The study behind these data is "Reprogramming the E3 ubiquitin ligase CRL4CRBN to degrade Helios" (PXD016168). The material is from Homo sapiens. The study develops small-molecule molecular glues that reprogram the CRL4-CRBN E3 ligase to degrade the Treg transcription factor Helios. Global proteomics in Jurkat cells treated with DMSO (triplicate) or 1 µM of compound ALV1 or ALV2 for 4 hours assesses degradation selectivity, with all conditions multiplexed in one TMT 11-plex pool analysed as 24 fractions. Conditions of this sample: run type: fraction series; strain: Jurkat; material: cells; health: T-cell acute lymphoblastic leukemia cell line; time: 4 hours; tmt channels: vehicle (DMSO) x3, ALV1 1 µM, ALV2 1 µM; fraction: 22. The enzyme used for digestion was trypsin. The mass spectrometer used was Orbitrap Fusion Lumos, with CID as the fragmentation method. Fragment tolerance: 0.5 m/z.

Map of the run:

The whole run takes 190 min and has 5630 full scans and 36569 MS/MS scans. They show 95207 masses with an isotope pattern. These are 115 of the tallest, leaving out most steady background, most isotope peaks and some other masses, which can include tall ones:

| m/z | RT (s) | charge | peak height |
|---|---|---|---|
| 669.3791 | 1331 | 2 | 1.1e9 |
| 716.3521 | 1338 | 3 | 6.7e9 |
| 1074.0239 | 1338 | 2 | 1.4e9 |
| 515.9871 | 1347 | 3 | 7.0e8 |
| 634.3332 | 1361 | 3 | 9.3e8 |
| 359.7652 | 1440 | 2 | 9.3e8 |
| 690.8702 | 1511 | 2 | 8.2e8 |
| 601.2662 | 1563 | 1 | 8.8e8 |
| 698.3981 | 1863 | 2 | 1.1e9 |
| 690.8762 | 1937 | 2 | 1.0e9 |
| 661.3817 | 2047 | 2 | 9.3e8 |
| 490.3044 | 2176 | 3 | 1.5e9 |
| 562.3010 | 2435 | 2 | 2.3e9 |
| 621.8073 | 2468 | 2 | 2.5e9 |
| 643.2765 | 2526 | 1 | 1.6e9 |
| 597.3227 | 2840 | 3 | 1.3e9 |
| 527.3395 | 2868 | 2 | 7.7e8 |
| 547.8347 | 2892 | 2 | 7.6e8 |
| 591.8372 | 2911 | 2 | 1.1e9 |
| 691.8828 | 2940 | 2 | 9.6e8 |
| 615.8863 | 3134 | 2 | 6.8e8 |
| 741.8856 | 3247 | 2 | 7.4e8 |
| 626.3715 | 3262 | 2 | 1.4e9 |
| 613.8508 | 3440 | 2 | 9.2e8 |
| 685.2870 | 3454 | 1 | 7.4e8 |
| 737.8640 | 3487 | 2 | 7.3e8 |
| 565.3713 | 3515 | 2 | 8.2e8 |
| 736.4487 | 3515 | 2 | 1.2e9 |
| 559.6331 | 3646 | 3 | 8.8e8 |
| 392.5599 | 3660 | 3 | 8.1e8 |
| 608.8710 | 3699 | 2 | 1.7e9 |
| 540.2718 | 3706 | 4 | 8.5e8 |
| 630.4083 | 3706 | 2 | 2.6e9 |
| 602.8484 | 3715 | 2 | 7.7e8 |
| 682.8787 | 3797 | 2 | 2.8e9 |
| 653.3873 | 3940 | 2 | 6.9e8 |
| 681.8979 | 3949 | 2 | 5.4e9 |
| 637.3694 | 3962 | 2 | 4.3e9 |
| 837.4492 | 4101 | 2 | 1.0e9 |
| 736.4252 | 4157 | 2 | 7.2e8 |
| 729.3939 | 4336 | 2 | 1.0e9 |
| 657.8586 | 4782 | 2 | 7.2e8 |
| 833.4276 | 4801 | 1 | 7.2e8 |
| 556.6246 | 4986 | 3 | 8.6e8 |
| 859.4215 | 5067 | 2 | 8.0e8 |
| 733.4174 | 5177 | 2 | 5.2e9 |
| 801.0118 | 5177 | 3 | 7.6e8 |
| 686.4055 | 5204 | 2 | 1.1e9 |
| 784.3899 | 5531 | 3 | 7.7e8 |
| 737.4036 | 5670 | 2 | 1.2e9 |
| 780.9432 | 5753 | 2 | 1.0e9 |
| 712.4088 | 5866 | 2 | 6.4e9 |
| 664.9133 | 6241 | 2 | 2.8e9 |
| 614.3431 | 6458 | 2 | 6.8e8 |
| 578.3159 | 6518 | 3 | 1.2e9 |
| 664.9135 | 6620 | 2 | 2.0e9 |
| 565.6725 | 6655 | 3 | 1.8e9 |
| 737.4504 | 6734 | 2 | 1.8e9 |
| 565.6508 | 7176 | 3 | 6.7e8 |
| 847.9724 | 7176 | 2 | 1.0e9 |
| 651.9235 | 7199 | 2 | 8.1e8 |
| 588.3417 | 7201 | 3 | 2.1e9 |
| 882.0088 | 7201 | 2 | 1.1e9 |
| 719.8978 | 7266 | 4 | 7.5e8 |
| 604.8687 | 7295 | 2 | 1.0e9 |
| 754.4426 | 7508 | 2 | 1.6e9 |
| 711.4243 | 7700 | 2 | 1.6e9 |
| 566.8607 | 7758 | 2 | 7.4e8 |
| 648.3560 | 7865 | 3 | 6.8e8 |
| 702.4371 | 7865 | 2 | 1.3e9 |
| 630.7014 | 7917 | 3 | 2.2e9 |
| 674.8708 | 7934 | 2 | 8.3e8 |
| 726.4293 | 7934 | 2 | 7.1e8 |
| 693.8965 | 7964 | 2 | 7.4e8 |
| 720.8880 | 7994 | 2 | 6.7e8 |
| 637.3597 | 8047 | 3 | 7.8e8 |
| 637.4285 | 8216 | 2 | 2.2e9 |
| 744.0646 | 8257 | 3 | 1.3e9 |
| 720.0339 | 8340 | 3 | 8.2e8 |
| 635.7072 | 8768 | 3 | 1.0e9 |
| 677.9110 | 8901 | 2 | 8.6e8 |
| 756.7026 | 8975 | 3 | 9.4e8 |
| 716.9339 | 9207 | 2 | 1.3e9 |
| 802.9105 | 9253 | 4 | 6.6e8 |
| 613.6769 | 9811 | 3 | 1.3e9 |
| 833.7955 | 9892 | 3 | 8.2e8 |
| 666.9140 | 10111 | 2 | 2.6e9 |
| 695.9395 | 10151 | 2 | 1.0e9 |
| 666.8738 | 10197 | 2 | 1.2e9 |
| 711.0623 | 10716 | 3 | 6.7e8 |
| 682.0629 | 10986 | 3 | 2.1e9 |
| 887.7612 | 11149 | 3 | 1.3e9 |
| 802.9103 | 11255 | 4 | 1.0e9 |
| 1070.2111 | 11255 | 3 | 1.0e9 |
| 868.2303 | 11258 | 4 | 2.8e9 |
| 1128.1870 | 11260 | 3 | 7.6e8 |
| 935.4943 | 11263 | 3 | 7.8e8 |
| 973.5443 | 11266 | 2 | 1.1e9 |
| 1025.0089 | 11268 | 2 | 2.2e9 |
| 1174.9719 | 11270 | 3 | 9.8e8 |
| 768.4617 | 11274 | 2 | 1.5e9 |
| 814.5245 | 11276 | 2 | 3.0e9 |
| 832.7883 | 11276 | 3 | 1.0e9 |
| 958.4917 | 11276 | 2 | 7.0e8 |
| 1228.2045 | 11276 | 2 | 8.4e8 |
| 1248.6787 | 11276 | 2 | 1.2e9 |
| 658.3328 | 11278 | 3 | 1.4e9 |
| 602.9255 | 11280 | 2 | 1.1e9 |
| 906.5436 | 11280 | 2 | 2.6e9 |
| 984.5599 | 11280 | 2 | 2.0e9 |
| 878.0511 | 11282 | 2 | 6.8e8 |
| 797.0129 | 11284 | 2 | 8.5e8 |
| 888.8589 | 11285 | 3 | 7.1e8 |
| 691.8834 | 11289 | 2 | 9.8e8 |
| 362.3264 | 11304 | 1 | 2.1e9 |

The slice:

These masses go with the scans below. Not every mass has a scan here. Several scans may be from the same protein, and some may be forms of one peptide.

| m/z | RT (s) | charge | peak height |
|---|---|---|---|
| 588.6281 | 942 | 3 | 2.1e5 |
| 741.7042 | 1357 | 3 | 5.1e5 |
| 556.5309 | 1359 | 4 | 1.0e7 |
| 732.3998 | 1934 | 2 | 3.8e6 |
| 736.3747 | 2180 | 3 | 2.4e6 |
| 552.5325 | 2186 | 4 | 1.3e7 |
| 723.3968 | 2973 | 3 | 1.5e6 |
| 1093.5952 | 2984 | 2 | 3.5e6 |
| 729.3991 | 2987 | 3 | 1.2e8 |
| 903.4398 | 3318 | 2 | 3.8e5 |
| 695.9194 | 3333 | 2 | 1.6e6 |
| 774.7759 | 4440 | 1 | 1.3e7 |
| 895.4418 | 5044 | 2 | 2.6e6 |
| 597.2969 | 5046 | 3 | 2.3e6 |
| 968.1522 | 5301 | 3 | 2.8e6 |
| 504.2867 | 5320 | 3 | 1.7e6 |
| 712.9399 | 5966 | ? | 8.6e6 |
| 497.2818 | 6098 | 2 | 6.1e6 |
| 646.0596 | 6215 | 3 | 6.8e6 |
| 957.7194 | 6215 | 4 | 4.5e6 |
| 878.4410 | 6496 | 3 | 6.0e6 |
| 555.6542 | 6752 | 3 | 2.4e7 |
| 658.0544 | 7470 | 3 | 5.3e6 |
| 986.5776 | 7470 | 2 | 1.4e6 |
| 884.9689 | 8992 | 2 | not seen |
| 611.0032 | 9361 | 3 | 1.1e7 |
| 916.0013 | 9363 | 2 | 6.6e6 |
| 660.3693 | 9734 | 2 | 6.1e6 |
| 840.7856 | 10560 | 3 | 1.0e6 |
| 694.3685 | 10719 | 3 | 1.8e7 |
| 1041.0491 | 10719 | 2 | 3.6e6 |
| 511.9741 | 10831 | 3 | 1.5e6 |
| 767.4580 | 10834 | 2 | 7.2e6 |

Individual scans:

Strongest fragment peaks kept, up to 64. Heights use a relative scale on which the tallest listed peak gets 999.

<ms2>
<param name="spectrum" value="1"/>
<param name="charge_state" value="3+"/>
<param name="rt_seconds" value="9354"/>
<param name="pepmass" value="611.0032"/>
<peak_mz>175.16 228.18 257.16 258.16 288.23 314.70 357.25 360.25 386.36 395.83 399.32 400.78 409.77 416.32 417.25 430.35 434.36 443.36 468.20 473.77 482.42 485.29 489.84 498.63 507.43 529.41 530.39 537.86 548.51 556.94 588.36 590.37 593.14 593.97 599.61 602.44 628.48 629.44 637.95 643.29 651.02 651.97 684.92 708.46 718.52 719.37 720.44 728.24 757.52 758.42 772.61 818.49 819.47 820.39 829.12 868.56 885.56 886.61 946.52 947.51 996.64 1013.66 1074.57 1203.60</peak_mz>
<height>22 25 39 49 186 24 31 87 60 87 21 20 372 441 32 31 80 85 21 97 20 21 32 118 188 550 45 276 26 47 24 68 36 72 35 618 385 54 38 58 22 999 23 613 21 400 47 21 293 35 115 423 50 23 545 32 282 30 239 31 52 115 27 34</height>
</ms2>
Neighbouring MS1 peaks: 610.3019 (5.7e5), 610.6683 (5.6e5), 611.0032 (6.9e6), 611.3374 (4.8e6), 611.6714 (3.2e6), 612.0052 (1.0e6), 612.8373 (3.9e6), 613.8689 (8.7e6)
Peptide matches:
1) [TMT6plex]-SLC[Carbamidomethyl]EVQQEVLQLR: firm, 99%
Annotated peaks:
175.16	y1
288.23	y2
416.32	y3
529.41	y4
628.48	y5
757.52	y6
885.56	y7
443.36	y7 2+
1013.66	y8
507.43	y8 2+
556.94	y9 2+
430.35	b2
590.37	b3
719.37	b4
360.25	b4 2+
818.49	b5
409.77	b5 2+
946.52	b6
473.77	b6 2+
1074.57	b7
537.86	b7 2+
1203.60	b8
602.44	b8 2+
651.97	b9 2+
708.46	b10 2+
772.61	b11 2+
829.12	b12 2+
399.32	y3-NH3
868.56	y7-NH3
996.64	y8-NH3
417.25	y3 13C
530.39	y4 13C
629.44	y5 13C
720.44	b4 13C
758.42	y6 13C
819.47	b5 13C
886.61	y7 13C
947.51	b6 13C

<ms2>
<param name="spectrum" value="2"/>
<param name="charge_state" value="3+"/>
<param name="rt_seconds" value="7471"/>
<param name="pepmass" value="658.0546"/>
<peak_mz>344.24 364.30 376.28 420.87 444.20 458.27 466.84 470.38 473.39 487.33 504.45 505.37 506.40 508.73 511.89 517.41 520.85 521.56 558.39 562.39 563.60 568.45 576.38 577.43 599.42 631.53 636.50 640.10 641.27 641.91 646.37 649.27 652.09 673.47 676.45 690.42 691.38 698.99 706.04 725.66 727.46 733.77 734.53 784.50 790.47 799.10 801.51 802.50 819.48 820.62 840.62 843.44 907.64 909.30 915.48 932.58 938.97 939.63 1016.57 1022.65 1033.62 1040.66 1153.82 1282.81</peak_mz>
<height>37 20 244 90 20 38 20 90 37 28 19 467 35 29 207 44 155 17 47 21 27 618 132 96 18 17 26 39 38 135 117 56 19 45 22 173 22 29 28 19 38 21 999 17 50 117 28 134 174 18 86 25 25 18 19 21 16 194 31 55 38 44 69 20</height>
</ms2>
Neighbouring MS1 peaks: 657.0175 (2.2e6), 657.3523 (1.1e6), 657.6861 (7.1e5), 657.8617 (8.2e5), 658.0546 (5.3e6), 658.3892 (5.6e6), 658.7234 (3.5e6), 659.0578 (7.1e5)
Peptide matches:
1) [TMT6plex]-LQQQIVTIENAEK[TMT6plex]: firm, 99%
Annotated peaks:
376.28	y1
505.37	y2
576.38	y3
690.42	y4
819.48	y5
932.58	y6
1033.62	y7
517.41	y7 2+
599.42	b3
727.46	b4
840.62	b5
420.87	b5 2+
939.63	b6
470.38	b6 2+
1040.66	b7
520.85	b7 2+
1153.82	b8
1282.81	b9
641.91	b9 2+
698.99	b10 2+
734.53	b11 2+
799.10	b12 2+
487.33	y2-H2O
673.47	y4-NH3
801.51	y5-H2O
802.50	y5-NH3
1016.57	y7-NH3
1022.65	b7-H2O
511.89	b7-H2O 2+
568.45	b8-H2O 2+
506.40	y2 13C
691.38	y4 13C
820.62	y5 13C

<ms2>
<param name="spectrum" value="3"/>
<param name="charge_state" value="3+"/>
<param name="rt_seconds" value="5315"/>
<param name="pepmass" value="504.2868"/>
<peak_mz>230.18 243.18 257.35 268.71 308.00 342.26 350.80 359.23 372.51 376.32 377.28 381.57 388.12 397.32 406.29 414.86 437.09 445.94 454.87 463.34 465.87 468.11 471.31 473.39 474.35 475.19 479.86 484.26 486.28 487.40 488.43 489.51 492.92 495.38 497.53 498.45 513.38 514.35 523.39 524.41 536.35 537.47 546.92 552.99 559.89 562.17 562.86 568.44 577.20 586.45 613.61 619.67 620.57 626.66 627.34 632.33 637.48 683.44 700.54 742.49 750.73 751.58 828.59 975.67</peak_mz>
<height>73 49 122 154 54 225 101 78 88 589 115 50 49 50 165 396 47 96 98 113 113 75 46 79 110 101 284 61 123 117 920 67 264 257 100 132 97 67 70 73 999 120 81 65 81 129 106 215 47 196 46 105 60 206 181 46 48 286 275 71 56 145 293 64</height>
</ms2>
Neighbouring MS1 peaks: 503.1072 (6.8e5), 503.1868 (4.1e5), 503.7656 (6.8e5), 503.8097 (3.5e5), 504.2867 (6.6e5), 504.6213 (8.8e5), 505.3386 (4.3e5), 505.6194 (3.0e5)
Peptide matches:
1) [TMT6plex]-GVSINQFC[Carbamidomethyl]K[TMT6plex]: firm, 99%
Annotated peaks:
376.32	y1
536.35	y2
268.71	y2 2+
683.44	y3
463.34	y5 2+
473.39	b3
586.45	b4
700.54	b5
350.80	b5 2+
828.59	b6
414.86	b6 2+
975.67	b7
488.43	b7 2+
568.44	b8 2+ or b4-H2O
498.45	p-H2O 3+
377.28	y1 13C
537.47	y2 13C

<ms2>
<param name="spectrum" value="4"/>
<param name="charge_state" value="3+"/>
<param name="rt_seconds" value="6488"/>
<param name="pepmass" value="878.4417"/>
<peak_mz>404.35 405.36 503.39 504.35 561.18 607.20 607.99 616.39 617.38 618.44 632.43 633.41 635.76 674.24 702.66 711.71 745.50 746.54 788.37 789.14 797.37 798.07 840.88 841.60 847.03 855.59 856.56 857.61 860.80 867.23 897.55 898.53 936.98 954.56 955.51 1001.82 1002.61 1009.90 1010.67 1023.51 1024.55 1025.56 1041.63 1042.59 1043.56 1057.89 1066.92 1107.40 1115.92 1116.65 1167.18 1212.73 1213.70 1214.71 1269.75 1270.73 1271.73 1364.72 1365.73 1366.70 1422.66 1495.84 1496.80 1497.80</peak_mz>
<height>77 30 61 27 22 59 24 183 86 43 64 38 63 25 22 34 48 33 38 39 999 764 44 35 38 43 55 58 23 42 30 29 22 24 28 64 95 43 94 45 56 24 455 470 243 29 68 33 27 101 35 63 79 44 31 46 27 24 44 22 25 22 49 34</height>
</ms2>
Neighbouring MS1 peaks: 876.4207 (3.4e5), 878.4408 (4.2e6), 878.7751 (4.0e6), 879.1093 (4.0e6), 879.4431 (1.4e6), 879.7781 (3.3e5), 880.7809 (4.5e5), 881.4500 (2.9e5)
Peptide matches:
1) [TMT6plex]-C[Carbamidomethyl]PEPPSGSPPEGPEIQLEVTQR: firm, 99%
Annotated peaks:
404.35	y3
503.39	y4
632.43	y5
745.50	y6
1212.73	y10
1269.75	y11
1495.84	y13
797.37	y14 2+
616.39	b3
897.55	b6
954.56	b7
1041.63	b8
1364.72	b11
855.59	y7-H2O
856.56	y7-NH3
1023.51	b8-H2O
504.35	y4 13C
617.38	b3 13C

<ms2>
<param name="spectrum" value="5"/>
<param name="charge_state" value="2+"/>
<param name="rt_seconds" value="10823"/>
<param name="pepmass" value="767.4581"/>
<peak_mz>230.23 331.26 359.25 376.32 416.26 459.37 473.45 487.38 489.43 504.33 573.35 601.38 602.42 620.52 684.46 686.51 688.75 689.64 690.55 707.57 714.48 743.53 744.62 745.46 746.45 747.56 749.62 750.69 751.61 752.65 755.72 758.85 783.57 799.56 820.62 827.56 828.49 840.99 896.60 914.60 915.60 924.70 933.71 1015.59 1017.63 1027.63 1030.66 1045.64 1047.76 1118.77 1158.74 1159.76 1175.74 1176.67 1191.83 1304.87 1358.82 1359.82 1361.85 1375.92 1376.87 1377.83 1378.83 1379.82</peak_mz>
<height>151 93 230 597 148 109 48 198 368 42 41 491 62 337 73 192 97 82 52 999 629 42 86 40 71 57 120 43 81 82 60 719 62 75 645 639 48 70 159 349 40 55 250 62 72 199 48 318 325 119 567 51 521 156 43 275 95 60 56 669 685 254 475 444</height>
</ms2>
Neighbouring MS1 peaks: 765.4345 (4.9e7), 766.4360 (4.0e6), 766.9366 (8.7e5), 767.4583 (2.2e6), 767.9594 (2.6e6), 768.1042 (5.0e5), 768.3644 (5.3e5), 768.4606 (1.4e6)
Peptide matches:
1) [TMT6plex]-EGANLLSMLK[TMT6plex]: firm, 99%
Annotated peaks:
376.32	y1
489.43	y2
620.52	y3
707.57	y4
820.62	y5
933.71	y6
1047.76	y7
1118.77	y8
1175.74	y9
359.25	b1
416.26	b2
487.38	b3
601.38	b4
714.48	b5
827.56	b6
914.60	b7
1045.64	b8
1158.74	b9
1030.66	y7-NH3
896.60	b7-H2O
1027.63	b8-H2O
331.26	a1
459.37	a3
573.35	a4
686.51	a5
799.56	a6
1017.63	a8
758.85	p-H2O 2+
828.49	b6 13C
1159.76	b9 13C
1176.67	y9 13C

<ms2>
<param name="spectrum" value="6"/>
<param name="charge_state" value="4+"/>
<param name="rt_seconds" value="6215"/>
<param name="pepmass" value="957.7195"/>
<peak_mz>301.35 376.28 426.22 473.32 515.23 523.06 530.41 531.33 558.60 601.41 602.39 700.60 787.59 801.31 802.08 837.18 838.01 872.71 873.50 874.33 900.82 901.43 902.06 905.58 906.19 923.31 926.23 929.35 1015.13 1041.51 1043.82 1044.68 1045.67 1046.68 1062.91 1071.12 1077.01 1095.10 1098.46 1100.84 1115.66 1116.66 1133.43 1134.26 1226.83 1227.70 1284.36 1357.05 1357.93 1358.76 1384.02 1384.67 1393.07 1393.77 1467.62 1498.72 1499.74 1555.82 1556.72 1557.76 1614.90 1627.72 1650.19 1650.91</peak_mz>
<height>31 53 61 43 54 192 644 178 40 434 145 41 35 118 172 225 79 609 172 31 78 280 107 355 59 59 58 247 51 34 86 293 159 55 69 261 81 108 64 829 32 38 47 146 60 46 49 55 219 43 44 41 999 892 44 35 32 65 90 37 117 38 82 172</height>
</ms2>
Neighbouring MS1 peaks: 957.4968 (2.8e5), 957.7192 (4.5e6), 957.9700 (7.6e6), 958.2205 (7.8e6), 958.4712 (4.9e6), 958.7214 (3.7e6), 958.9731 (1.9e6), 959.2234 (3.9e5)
Peptide matches:
1) [TMT6plex]-QDPGTDRTEDSGLAAGPPEAAGENFAPC[Carbamidomethyl]SVAPGK[TMT6plex]: firm, 99%
Annotated peaks:
376.28	y1
530.41	y3
601.41	y4
301.35	y4 2+
700.60	y5
787.59	y6
1044.68	y8
523.06	y8 2+
1115.66	y9
558.60	y9 2+
473.32	b2
1100.84	b8
801.31	b13 2+
837.18	b14 2+
872.71	b15 2+
901.43	b16 2+
1062.91	b19 2+
1226.83	b23 2+
1357.05	b25 2+
1393.07	b26 2+
1650.19	b31 2+
1555.82	b29-H2O 2+
531.33	y3 13C
602.39	y4 13C
1045.67	y8 13C

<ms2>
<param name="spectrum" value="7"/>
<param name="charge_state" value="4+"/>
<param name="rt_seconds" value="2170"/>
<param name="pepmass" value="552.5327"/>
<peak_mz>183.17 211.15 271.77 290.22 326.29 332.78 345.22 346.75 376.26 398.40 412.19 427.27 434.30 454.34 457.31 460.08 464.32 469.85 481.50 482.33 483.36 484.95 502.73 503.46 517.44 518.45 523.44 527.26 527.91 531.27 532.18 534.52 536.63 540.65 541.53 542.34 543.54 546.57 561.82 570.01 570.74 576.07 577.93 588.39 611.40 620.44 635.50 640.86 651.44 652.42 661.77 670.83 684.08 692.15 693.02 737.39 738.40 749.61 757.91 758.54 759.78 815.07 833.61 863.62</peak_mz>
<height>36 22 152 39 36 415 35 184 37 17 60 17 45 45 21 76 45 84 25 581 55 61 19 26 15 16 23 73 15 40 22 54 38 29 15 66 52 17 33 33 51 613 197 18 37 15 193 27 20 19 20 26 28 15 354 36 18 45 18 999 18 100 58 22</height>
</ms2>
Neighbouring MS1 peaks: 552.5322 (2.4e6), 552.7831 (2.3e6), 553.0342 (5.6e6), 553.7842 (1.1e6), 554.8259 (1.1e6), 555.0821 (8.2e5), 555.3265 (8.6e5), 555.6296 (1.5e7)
Peptide matches:
1) [TMT6plex]-DHPLMDDSVTPIDNRPR: firm, 99%
Annotated peaks:
542.34	y4
271.77	y4 2+
484.95	y8 2+
534.52	y9 2+
577.93	y10 2+
635.50	y11 2+
693.02	y12 2+
758.54	y13 2+
815.07	y14 2+
863.62	y15 2+
576.07	y15 3+
345.22	b1
482.33	b2
346.75	b4 2+
469.85	b6 2+
670.83	b10 2+
833.61	b13 2+
464.32	b2-H2O
454.34	a2
483.36	b2 13C

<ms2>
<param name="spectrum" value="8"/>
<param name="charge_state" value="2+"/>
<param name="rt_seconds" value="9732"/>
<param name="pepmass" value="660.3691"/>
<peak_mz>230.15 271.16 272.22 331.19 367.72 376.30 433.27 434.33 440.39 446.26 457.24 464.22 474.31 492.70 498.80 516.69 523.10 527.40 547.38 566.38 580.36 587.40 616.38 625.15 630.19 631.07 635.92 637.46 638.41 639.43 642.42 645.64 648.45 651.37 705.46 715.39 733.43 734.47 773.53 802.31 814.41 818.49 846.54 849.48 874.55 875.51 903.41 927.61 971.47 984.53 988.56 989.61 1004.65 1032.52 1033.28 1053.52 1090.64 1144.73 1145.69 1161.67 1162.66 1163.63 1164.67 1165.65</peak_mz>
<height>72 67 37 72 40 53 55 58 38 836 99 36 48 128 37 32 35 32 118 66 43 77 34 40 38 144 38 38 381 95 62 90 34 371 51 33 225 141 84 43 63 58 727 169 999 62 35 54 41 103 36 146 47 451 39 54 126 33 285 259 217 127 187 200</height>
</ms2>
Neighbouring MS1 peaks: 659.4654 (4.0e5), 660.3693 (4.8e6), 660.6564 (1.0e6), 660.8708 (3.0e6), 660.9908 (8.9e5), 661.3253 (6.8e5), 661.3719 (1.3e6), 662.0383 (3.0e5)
Peptide matches:
1) [TMT6plex]-TDTWLWLR: firm, 99%
Annotated peaks:
474.31	y3
587.40	y4
773.53	y5
874.55	y6
989.61	y7
331.19	b1
446.26	b2
547.38	b3
733.43	b4
846.54	b5
1032.52	b6
1145.69	b7
271.16	y2-NH3
457.24	y3-NH3
971.47	y7-H2O
715.39	b4-H2O
705.46	a4
818.49	a5
1004.65	a6
651.37	p-H2O 2+
875.51	y6 13C

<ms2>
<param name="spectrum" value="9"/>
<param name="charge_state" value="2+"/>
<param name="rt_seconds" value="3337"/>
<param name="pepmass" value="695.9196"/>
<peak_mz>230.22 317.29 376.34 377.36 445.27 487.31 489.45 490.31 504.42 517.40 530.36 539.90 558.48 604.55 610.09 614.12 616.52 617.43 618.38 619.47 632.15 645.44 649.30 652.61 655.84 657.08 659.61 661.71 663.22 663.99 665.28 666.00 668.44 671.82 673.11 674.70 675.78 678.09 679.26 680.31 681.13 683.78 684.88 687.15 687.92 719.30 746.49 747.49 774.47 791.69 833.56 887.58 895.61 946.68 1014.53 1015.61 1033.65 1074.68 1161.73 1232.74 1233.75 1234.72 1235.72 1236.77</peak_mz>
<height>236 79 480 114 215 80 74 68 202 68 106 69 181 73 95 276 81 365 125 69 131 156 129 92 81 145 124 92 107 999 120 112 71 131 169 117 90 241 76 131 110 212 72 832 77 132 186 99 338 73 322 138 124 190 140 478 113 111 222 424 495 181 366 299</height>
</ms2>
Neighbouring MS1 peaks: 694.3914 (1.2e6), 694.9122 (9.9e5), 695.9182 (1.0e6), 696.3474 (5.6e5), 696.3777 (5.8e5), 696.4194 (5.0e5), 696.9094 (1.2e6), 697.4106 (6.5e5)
Peptide matches:
1) [TMT6plex]-SQLSELQK[TMT6plex]: firm, 99%
Annotated peaks:
376.34	y1
504.42	y2
617.43	y3
746.49	y4
833.56	y5
946.68	y6
1074.68	y7
317.29	b1
445.27	b2
558.48	b3
645.44	b4
774.47	b5
887.58	b6
1015.61	b7
487.31	y2-NH3
530.36	a3
687.15	p-H2O 2+
377.36	y1 13C
618.38	y3 13C
747.49	y4 13C

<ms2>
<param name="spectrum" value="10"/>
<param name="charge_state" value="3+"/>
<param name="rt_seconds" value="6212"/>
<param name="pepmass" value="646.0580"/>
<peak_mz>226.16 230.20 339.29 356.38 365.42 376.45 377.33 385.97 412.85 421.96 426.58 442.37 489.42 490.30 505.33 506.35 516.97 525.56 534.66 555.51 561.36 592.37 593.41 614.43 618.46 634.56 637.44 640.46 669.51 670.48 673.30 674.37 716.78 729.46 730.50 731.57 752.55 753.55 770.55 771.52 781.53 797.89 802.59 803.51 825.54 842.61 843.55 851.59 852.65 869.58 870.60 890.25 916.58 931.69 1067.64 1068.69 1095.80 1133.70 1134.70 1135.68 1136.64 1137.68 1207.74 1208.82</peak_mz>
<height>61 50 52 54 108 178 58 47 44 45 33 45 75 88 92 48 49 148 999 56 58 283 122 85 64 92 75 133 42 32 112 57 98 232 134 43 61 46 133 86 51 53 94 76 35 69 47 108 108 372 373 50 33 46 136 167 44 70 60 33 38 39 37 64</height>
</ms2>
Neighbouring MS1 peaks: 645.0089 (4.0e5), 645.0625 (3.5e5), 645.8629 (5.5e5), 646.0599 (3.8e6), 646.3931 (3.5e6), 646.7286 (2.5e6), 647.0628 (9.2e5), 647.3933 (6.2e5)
Peptide matches:
1) [TMT6plex]-IVINTVPQLHSEK[TMT6plex]: firm, 99%
Annotated peaks:
376.45	y1
505.33	y2
592.37	y3
729.46	y4
365.42	y4 2+
842.61	y5
421.96	y5 2+
1067.64	y7
534.66	y7 2+
634.56	y9 2+
442.37	b2
555.51	b3
669.51	b4
770.55	b5
869.58	b6
1207.74	b9
673.30	b10 2+
716.78	b11 2+
825.54	y5-NH3
525.56	y7-H2O 2+
752.55	b5-H2O
851.59	b6-H2O
640.46	p-H2O 3+
377.33	y1 13C
593.41	y3 13C
730.50	y4 13C
771.52	b5 13C
843.55	y5 13C

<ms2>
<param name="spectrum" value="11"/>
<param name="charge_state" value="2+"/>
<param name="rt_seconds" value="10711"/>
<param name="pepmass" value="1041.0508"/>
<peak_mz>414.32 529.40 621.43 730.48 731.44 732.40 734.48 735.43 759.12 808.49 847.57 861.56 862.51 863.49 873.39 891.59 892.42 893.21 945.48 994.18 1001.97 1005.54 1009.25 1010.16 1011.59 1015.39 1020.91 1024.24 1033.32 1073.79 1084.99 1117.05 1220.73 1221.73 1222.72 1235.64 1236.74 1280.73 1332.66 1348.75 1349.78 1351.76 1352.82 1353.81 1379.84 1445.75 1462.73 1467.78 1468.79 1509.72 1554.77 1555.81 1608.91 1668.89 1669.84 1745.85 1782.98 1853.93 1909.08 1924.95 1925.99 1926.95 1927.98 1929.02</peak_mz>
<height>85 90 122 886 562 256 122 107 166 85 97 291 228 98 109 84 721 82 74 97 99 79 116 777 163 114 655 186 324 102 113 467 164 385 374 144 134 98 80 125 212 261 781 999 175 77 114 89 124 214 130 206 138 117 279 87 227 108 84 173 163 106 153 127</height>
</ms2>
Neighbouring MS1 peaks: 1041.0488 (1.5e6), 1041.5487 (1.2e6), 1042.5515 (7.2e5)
Peptide matches:
1) [TMT6plex]-ALNSDMPLYILSSSQGR: good, 90%
Annotated peaks:
621.43	y6
734.48	y7
847.57	y8
1220.73	y11
1351.76	y12
414.32	b2
730.48	b5
861.56	b6

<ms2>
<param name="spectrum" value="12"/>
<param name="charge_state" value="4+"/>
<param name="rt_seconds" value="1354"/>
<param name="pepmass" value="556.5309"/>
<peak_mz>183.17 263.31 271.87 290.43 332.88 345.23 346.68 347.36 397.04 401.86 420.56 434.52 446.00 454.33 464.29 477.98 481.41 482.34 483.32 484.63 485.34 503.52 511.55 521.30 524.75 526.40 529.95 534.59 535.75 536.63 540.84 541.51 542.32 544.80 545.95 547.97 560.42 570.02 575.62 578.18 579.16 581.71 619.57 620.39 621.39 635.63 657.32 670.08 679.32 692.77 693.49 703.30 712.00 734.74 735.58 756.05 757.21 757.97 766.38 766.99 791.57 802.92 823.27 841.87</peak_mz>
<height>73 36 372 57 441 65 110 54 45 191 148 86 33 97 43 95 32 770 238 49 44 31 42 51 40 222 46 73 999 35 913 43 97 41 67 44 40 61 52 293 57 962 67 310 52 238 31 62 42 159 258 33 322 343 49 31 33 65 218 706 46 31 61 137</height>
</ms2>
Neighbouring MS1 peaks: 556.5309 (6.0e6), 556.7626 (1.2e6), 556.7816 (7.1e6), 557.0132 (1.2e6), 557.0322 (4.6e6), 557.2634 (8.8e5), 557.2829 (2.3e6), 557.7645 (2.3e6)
Compared with scan 7, the neutral mass is about 15.99 Da heavier. Recurring here: that scan's b1, b2, b4 2+, y4, y10 2+, y11 2+ and y12 2+. Shifted by that mass, divided by the ion's charge: that scan's b6 2+ to 477.98, b13 2+ to 841.87, y13 2+ to 766.38, y15 3+ to 581.71.
Peptide matches:
1) [TMT6plex]-DHPLM[Oxidation]DDSVTPIDNRPR: firm, 99%
Annotated peaks:
542.32	y4
657.32	y5
434.52	y7 2+
578.18	y10 2+
635.63	y11 2+
692.77	y12 2+
766.38	y13 2+
581.71	y15 3+
345.23	b1
482.34	b2
346.68	b4 2+
420.56	b5 2+
477.98	b6 2+
841.87	b13 2+
464.29	b2-H2O
454.33	a2
271.87	y4 2+ or y2
483.32	b2 13C

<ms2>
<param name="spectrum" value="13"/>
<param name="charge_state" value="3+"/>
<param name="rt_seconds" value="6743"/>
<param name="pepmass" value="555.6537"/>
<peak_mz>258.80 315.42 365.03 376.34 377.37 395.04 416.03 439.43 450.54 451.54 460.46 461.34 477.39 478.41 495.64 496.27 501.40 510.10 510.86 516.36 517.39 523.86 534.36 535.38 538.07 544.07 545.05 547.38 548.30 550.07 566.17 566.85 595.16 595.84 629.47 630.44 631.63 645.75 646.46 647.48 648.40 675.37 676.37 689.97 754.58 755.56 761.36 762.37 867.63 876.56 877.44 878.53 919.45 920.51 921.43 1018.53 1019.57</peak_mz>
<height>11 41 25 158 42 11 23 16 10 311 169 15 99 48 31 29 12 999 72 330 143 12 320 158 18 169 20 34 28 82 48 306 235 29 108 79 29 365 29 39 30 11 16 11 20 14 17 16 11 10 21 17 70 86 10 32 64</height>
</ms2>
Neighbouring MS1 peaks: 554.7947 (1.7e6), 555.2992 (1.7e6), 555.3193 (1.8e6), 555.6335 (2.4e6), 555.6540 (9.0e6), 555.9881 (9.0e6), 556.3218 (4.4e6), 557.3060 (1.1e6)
Peptide matches:
1) [TMT6plex]-DSTDISAVLGTK[TMT6plex]: firm, 99%
Annotated peaks:
376.34	y1
477.39	y2
534.36	y3
647.48	y4
919.45	b7
460.46	b7 2+
1018.53	b8
510.10	b8 2+
595.16	b10 2+
645.75	b11 2+
516.36	y3-H2O
629.47	y4-H2O
451.54	b7-H2O 2+
550.07	p-H2O 3+
377.37	y1 13C

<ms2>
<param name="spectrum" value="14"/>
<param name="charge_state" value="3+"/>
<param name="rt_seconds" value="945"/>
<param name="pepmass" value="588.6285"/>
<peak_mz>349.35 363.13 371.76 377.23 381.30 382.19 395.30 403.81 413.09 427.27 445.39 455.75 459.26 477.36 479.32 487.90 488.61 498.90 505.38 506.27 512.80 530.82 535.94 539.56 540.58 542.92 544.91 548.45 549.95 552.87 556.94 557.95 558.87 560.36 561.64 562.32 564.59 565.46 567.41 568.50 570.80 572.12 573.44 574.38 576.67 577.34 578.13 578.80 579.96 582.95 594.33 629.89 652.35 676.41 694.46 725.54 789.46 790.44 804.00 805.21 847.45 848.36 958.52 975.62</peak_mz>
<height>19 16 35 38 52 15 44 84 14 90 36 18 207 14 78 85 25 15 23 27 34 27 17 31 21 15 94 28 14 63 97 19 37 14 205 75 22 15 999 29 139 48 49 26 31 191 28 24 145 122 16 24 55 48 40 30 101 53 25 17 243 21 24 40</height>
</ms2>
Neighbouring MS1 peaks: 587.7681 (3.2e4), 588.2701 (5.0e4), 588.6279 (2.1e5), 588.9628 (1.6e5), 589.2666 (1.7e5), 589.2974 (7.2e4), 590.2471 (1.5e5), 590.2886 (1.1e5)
Peptide matches:
1) [TMT6plex]-QFM[Oxidation]HQGNVAETTR: firm, 99%
Annotated peaks:
377.23	y3
506.27	y4
577.34	y5
676.41	y6
847.45	y8
975.62	y9
556.94	y10 2+
505.38	b2
652.35	b3
789.46	b4
459.26	b5 2+
487.90	b6 2+
544.91	b7 2+
629.89	b9 2+
694.46	b10 2+
958.52	y9-NH3
582.95	p-H2O 3+
848.36	y8 13C

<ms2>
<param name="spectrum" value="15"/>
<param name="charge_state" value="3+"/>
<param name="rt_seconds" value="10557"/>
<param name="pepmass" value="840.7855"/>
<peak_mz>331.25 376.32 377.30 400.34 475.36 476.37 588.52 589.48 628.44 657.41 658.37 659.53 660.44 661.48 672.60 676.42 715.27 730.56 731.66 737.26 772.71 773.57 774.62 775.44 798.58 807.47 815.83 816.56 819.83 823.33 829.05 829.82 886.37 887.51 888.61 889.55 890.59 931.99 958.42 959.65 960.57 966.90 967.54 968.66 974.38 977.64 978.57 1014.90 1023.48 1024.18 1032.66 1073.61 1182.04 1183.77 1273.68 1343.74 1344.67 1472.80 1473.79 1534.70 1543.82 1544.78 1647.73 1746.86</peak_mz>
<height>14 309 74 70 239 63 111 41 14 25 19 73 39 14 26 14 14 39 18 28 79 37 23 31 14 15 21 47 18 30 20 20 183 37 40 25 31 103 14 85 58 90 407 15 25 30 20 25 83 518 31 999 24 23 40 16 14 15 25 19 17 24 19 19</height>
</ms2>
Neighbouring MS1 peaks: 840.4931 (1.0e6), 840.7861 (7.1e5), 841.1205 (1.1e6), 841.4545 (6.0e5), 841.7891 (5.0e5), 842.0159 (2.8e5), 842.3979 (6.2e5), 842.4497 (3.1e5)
Peptide matches:
1) [TMT6plex]-GIPYLDAPSEAEASC[Carbamidomethyl]AALVK[TMT6plex]: firm, 99%
Annotated peaks:
376.32	y1
475.36	y2
588.52	y3
659.53	y4
730.56	y5
890.59	y6
977.64	y7
400.34	b2
888.61	b6
1343.74	b11
672.60	b11 2+
1472.80	b12
1543.82	b13
966.90	b17 2+
1023.48	b18 2+
959.65	b7 or y7-H2O
377.30	y1 13C
476.37	y2 13C
731.66	y5 13C
889.55	b6 13C
978.57	y7 13C
1344.67	b11 13C

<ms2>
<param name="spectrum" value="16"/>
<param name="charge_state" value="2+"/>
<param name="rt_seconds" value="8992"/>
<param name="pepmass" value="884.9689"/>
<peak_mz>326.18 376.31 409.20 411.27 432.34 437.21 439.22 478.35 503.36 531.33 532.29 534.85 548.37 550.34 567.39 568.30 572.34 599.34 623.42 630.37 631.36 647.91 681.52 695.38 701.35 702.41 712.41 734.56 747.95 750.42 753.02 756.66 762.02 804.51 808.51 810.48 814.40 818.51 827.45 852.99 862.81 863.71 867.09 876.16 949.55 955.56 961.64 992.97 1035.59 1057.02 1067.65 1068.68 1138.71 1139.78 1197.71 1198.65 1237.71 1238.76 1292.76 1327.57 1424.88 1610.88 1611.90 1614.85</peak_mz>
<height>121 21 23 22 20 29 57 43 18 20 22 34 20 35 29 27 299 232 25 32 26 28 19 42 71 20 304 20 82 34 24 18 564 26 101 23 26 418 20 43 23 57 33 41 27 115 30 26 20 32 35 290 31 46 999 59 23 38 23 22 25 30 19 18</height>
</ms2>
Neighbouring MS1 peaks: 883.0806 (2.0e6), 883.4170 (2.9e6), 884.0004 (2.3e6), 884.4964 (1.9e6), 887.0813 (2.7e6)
Peptide matches:
1) [TMT6plex]-EAHQLFLEPEVLD: firm, 99%
Annotated peaks:
572.34	y5
701.35	y6
814.40	y7
961.64	y8
567.39	b3
695.38	b4
808.51	b5
955.56	b6
1068.68	b7
1197.71	b8
599.34	b8 2+
712.41	b10 2+
762.02	b11 2+
818.51	b12 2+
550.34	b3-NH3
876.16	p-H2O 2+
702.41	y6 13C
1198.65	b8 13C

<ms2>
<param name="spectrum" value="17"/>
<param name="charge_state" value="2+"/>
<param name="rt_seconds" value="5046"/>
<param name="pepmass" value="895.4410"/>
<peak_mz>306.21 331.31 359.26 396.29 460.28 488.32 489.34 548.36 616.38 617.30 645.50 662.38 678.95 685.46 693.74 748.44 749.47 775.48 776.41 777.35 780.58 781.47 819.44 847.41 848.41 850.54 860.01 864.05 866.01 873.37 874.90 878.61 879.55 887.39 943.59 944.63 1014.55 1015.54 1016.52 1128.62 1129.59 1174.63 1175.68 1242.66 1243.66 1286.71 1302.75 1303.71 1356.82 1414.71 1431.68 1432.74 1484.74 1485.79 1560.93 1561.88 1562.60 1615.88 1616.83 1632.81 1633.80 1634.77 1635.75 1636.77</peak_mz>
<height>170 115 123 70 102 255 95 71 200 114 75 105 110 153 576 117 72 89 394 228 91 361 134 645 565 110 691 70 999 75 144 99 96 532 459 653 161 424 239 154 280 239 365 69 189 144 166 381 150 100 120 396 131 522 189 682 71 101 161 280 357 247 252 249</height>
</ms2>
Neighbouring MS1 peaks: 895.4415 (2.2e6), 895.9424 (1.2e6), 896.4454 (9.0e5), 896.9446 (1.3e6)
Peptide matches:
1) [TMT6plex]-EEQC[Carbamidomethyl]APALNLEMR: firm, 99%
Annotated peaks:
306.21	y2
548.36	y4
662.38	y5
775.48	y6
943.59	y8
1014.55	y9
1174.63	y10
1302.75	y11
1431.68	y12
359.26	b1
488.32	b2
616.38	b3
776.41	b4
847.41	b5
944.63	b6
1015.54	b7
1128.62	b8
1242.66	b9
1484.74	b11
1615.88	b12
645.50	y5-NH3
1414.71	y12-NH3
331.31	a1
460.28	a2
748.44	a4
819.44	a5
887.39	p-NH3 2+
489.34	b2 13C
777.35	b4 13C
1016.52	b7 13C

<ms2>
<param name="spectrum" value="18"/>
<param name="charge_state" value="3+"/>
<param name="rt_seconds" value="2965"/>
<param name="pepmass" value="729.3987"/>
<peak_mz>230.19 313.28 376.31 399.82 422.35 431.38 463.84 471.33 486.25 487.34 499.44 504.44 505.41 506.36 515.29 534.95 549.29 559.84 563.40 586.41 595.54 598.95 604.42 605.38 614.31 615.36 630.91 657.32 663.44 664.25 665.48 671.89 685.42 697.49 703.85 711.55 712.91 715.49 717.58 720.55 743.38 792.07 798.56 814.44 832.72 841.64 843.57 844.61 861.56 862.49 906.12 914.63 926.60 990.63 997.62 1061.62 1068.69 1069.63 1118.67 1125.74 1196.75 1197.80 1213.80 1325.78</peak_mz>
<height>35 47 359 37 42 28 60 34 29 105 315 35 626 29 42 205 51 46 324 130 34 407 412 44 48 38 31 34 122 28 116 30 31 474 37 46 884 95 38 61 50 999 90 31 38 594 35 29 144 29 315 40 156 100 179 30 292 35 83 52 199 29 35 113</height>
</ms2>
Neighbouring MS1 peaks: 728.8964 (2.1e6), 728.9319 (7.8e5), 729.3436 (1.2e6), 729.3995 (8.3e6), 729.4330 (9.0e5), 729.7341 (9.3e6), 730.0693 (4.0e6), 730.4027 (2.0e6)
Peptide matches:
1) [TMT6plex]-QLQQAQAAGAEQEVEK[TMT6plex]: firm, 99%
Annotated peaks:
376.31	y1
505.41	y2
604.42	y3
861.56	y5
431.38	y5 2+
990.63	y6
1061.62	y7
1118.67	y8
559.84	y8 2+
595.54	y9 2+
630.91	y10 2+
471.33	b2
798.56	b5
926.60	b6
997.62	b7
499.44	b7 2+
1068.69	b8
534.95	b8 2+
1125.74	b9
563.40	b9 2+
1196.75	b10
598.95	b10 2+
1325.78	b11
663.44	b11 2+
792.07	b13 2+
841.64	b14 2+
906.12	b15 2+
487.34	y2-H2O
715.49	y4-H2O
843.57	y5-H2O
586.41	y3-H2O or y9-H2O 2+
506.36	y2 13C
605.38	y3 13C
862.49	y5 13C
1069.63	b8 13C
1197.80	b10 13C

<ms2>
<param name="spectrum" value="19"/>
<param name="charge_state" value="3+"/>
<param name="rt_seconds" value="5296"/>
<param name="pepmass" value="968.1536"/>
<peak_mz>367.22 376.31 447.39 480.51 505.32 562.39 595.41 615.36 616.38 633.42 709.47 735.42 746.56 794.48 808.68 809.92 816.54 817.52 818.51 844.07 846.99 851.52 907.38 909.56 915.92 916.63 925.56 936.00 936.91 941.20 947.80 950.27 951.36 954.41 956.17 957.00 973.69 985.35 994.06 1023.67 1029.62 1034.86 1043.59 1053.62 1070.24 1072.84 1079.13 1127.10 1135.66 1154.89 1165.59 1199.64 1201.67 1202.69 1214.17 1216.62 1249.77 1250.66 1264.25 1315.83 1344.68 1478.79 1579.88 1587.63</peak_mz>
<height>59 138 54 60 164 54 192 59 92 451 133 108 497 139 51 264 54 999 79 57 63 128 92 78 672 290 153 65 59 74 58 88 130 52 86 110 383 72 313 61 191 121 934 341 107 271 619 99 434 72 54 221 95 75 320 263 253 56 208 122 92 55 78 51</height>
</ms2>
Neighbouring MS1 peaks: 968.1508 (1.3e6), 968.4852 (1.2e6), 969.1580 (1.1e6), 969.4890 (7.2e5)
Peptide matches:
1) [TMT6plex]-HIDC[Trioxidation]AHVYQNENEVGVAIQEK[TMT6plex]: tentative, 60%
Annotated peaks:
376.31	y1
505.32	y2
633.42	y3
746.56	y4
817.52	y5
916.63	y6
973.69	y7
1072.84	y8
1201.67	y9
1315.83	y10
844.07	y13 2+
925.56	y14 2+
1154.89	y18 2+
808.68	y19 3+
367.22	b1
480.51	b2
595.41	b3
954.41	b6
1053.62	b7
1216.62	b8
1344.68	b9
1587.63	b11
794.48	b11 2+
851.52	b12 2+
915.92	b13 2+
994.06	b15 2+
1135.66	b18 2+
1199.64	b19 2+
1264.25	b20 2+
615.36	y3-H2O
616.38	y3-NH3
1043.59	y16 2+ or b16 2+
1070.24	b17-H2O 2+ or y17-H2O 2+
1079.13	y17 2+ or b17 2+
818.51	y5 13C
1202.69	y9 13C

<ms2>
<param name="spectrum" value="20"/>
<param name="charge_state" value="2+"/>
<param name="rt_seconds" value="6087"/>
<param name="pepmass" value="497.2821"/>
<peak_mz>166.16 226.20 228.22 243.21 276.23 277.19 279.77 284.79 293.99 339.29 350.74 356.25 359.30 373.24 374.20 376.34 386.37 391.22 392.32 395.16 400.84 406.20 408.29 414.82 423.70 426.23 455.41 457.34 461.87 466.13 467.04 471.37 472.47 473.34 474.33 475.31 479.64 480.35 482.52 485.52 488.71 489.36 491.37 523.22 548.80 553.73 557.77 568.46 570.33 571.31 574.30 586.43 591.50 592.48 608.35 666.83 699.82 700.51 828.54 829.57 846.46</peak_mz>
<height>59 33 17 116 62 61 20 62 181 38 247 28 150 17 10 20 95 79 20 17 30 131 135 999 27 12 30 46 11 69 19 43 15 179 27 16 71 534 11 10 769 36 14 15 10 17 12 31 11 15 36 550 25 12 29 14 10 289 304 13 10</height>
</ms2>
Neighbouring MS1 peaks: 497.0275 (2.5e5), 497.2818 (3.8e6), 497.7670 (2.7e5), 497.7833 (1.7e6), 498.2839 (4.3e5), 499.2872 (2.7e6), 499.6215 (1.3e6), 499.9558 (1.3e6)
Against scan 3, the neutral mass is about 517.29 Da lighter. The peaks in common include that scan's b3, b4, b5 and b6. Moved by the same mass: scan 3's y3 to 166.16 (y1 here).
Peptide matches:
1) [TMT6plex]-GVSINQF: firm, 98%
Annotated peaks:
166.16	y1
408.29	y3
608.35	y5
386.37	b2
473.34	b3
586.43	b4
700.51	b5
828.54	b6
276.23	y2-H2O
391.22	y3-NH3
455.41	b3-H2O
568.46	b4-H2O
488.71	p-H2O 2+
392.32	y3-NH3 13C
474.33	b3 13C
829.57	b6 13C

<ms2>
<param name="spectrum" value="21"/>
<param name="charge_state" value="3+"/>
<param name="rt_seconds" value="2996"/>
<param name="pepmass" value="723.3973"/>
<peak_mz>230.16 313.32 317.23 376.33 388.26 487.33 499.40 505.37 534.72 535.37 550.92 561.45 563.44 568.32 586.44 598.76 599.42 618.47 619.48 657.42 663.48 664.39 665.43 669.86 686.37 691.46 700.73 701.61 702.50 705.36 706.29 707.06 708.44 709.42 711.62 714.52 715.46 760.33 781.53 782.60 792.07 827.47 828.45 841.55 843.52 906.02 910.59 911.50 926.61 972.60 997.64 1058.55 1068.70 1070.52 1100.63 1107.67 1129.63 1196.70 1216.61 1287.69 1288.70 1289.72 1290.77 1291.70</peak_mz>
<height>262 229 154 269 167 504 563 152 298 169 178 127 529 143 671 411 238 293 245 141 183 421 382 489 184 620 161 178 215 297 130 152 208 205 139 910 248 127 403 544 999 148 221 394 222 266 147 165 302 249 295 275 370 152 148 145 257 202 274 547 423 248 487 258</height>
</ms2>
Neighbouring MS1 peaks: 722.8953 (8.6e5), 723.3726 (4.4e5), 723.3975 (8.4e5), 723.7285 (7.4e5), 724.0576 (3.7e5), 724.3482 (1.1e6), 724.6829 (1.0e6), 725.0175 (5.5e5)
Against scan 18, the neutral mass is about 18.00 Da lighter. The peaks in common include scan 18's b8 2+, b9 2+, b10, b10 2+, b11 2+, b13 2+, b14 2+ and y1. Shifted by that mass: scan 18's y2 to 487.33, y3 to 586.44, y5 to 843.52, y6 to 972.60, y8 to 1100.63.
Peptide matches:
1) [TMT6plex]-QLQQAQAAGAEQEVE[Dehydrated]K[TMT6plex]: good, 90%
Annotated peaks:
376.33	y1
487.33	y2
586.44	y3
715.46	y4
843.52	y5
972.60	y6
1100.63	y8
550.92	y8 2+
906.02	y15 2+
599.42	b3
926.61	b6
997.64	b7
1068.70	b8
534.72	b8 2+
563.44	b9 2+
1196.70	b10
598.76	b10 2+
663.48	b11 2+
792.07	b13 2+
841.55	b14 2+
781.53	b5-NH3
1107.67	b9-H2O

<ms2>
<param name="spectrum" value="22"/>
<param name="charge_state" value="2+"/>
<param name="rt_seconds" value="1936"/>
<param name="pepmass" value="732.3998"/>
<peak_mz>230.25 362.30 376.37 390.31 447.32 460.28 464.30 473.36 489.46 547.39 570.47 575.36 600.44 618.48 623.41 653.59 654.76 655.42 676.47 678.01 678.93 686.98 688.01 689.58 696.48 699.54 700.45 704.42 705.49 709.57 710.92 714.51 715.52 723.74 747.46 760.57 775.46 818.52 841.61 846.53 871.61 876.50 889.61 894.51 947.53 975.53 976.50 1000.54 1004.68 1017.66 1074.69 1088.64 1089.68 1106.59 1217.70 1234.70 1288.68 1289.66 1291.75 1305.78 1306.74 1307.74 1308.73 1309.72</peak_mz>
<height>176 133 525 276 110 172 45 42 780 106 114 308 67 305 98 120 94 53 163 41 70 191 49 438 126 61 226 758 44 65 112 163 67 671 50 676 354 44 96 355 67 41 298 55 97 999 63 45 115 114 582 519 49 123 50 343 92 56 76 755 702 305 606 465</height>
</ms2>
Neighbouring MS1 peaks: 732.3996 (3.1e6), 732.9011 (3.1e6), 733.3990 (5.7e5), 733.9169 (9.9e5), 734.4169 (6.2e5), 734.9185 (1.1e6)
Peptide matches:
1) [TMT6plex]-C[Carbamidomethyl]GQEAAELK[TMT6plex]: firm, 99%
Annotated peaks:
376.37	y1
489.46	y2
618.48	y3
689.58	y4
760.57	y5
889.61	y6
1017.66	y7
1074.69	y8
390.31	b1
447.32	b2
575.36	b3
704.42	b4
775.46	b5
846.53	b6
975.53	b7
1088.64	b8
600.44	y3-H2O
871.61	y6-H2O
1000.54	y7-NH3
362.30	a1
547.39	a3
747.46	a5
818.52	a6
947.53	a7
723.74	p-H2O 2+
705.49	b4 13C
976.50	b7 13C
1089.68	b8 13C

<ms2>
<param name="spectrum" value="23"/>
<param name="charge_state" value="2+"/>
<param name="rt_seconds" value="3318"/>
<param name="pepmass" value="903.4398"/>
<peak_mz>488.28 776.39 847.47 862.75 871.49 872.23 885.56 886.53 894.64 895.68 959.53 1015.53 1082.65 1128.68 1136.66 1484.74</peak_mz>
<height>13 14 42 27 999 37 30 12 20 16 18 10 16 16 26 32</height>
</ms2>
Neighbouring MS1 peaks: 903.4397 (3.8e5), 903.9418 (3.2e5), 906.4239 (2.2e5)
Against scan 17, this peptide measures about 16.00 Da heavier. The peaks in common include that scan's b2, b4, b5, b7, b8 and b11. Moved by the same mass: scan 17's y8 to 959.53.
Peptide matches:
1) [TMT6plex]-EEQC[Carbamidomethyl]APALNLEM[Oxidation]R: good, 90%
Annotated peaks:
959.53	y8
488.28	b2
776.39	b4
847.47	b5
1015.53	b7
1128.68	b8
1484.74	b11
894.64	p-H2O 2+

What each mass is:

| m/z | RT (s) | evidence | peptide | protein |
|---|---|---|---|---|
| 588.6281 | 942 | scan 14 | [TMT6plex]-QFM[Oxidation]HQGNVAETTR | CC2D1B |
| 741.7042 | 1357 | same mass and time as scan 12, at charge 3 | [TMT6plex]-DHPLM[Oxidation]DDSVTPIDNRPR | SEMA4D |
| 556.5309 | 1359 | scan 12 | [TMT6plex]-DHPLM[Oxidation]DDSVTPIDNRPR | SEMA4D |
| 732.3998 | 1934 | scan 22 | [TMT6plex]-C[Carbamidomethyl]GQEAAELK[TMT6plex] | PCNT |
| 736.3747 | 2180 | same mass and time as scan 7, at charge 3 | [TMT6plex]-DHPLMDDSVTPIDNRPR | SEMA4D |
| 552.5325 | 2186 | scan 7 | [TMT6plex]-DHPLMDDSVTPIDNRPR | SEMA4D |
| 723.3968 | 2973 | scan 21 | [TMT6plex]-QLQQAQAAGAEQEVE[Dehydrated]K[TMT6plex] | FEN1 |
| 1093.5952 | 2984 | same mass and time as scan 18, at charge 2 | [TMT6plex]-QLQQAQAAGAEQEVEK[TMT6plex] | FEN1 |
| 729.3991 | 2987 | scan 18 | [TMT6plex]-QLQQAQAAGAEQEVEK[TMT6plex] | FEN1 |
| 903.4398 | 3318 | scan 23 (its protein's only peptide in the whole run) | [TMT6plex]-EEQC[Carbamidomethyl]APALNLEM[Oxidation]R | RIC1 (rests on one peptide) |
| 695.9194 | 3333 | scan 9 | [TMT6plex]-SQLSELQK[TMT6plex] | PCNT |
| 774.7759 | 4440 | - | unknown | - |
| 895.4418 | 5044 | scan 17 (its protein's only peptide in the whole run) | [TMT6plex]-EEQC[Carbamidomethyl]APALNLEMR | RIC1 (rests on one peptide) |
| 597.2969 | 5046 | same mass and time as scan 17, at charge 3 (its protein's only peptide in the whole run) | [TMT6plex]-EEQC[Carbamidomethyl]APALNLEMR | RIC1 (rests on one peptide) |
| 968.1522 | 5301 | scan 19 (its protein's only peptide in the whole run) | [TMT6plex]-HIDC[Trioxidation]AHVYQNENEVGVAIQEK[TMT6plex] (uncertain) | AKR1B1, if the peptide is right (rests on one peptide) |
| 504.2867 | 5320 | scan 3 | [TMT6plex]-GVSINQFC[Carbamidomethyl]K[TMT6plex] | MRPL11 |
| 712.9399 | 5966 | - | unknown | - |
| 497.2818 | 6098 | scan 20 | [TMT6plex]-GVSINQF | MRPL11 |
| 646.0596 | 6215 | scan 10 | [TMT6plex]-IVINTVPQLHSEK[TMT6plex] | SEMA4D |
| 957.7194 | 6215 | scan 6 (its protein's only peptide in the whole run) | [TMT6plex]-QDPGTDRTEDSGLAAGPPEAAGENFAPC[Carbamidomethyl]SVAPGK[TMT6plex] | FLYWCH2 (rests on one peptide) |
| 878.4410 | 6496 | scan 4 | [TMT6plex]-C[Carbamidomethyl]PEPPSGSPPEGPEIQLEVTQR | PCNT |
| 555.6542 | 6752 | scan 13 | [TMT6plex]-DSTDISAVLGTK[TMT6plex] | TACC1 |
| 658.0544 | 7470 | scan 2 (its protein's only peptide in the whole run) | [TMT6plex]-LQQQIVTIENAEK[TMT6plex] | CEP83 (rests on one peptide) |
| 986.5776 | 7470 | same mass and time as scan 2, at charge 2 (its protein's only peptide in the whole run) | [TMT6plex]-LQQQIVTIENAEK[TMT6plex] | CEP83 (rests on one peptide) |
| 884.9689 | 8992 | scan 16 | [TMT6plex]-EAHQLFLEPEVLD | FEN1 |
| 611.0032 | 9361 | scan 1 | [TMT6plex]-SLC[Carbamidomethyl]EVQQEVLQLR | PCNT |
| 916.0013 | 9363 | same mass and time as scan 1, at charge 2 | [TMT6plex]-SLC[Carbamidomethyl]EVQQEVLQLR | PCNT |
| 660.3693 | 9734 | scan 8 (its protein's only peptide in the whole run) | [TMT6plex]-TDTWLWLR | INTS10 (rests on one peptide) |
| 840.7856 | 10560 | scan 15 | [TMT6plex]-GIPYLDAPSEAEASC[Carbamidomethyl]AALVK[TMT6plex] | FEN1 |
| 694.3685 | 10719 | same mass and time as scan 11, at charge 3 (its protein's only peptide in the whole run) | [TMT6plex]-ALNSDMPLYILSSSQGR | SMG8 (rests on one peptide) |
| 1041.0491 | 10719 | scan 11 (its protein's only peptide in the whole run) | [TMT6plex]-ALNSDMPLYILSSSQGR | SMG8 (rests on one peptide) |
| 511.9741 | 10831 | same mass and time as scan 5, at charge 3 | [TMT6plex]-EGANLLSMLK[TMT6plex] | PCNT |
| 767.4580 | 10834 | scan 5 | [TMT6plex]-EGANLLSMLK[TMT6plex] | PCNT |

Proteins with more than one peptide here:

- Scans 1, 4, 5, 9 and 22: 5 peptides of Pericentrin (PCNT, O95613). These scans cover residues 321-329, 1136-1145, 1625-1646, 2626-2638 and 2738-2745 of its 3336 residues.
- Scans 3 and 20: 2 peptides of Large ribosomal subunit protein uL11m (MRPL11, Q9Y3B7). These scans cover residues 43-51 of its 192 residues.
- Scans 7, 10 and 12: 2 peptides of Semaphorin-4D (SEMA4D, Q92854). These scans cover residues 396-412 and 712-724 of its 862 residues.
- Scans 15, 16, 18 and 21: 3 peptides of Flap endonuclease 1 (FEN1, P39748). These scans cover residues 110-125, 149-168 and 278-290 of its 380 residues.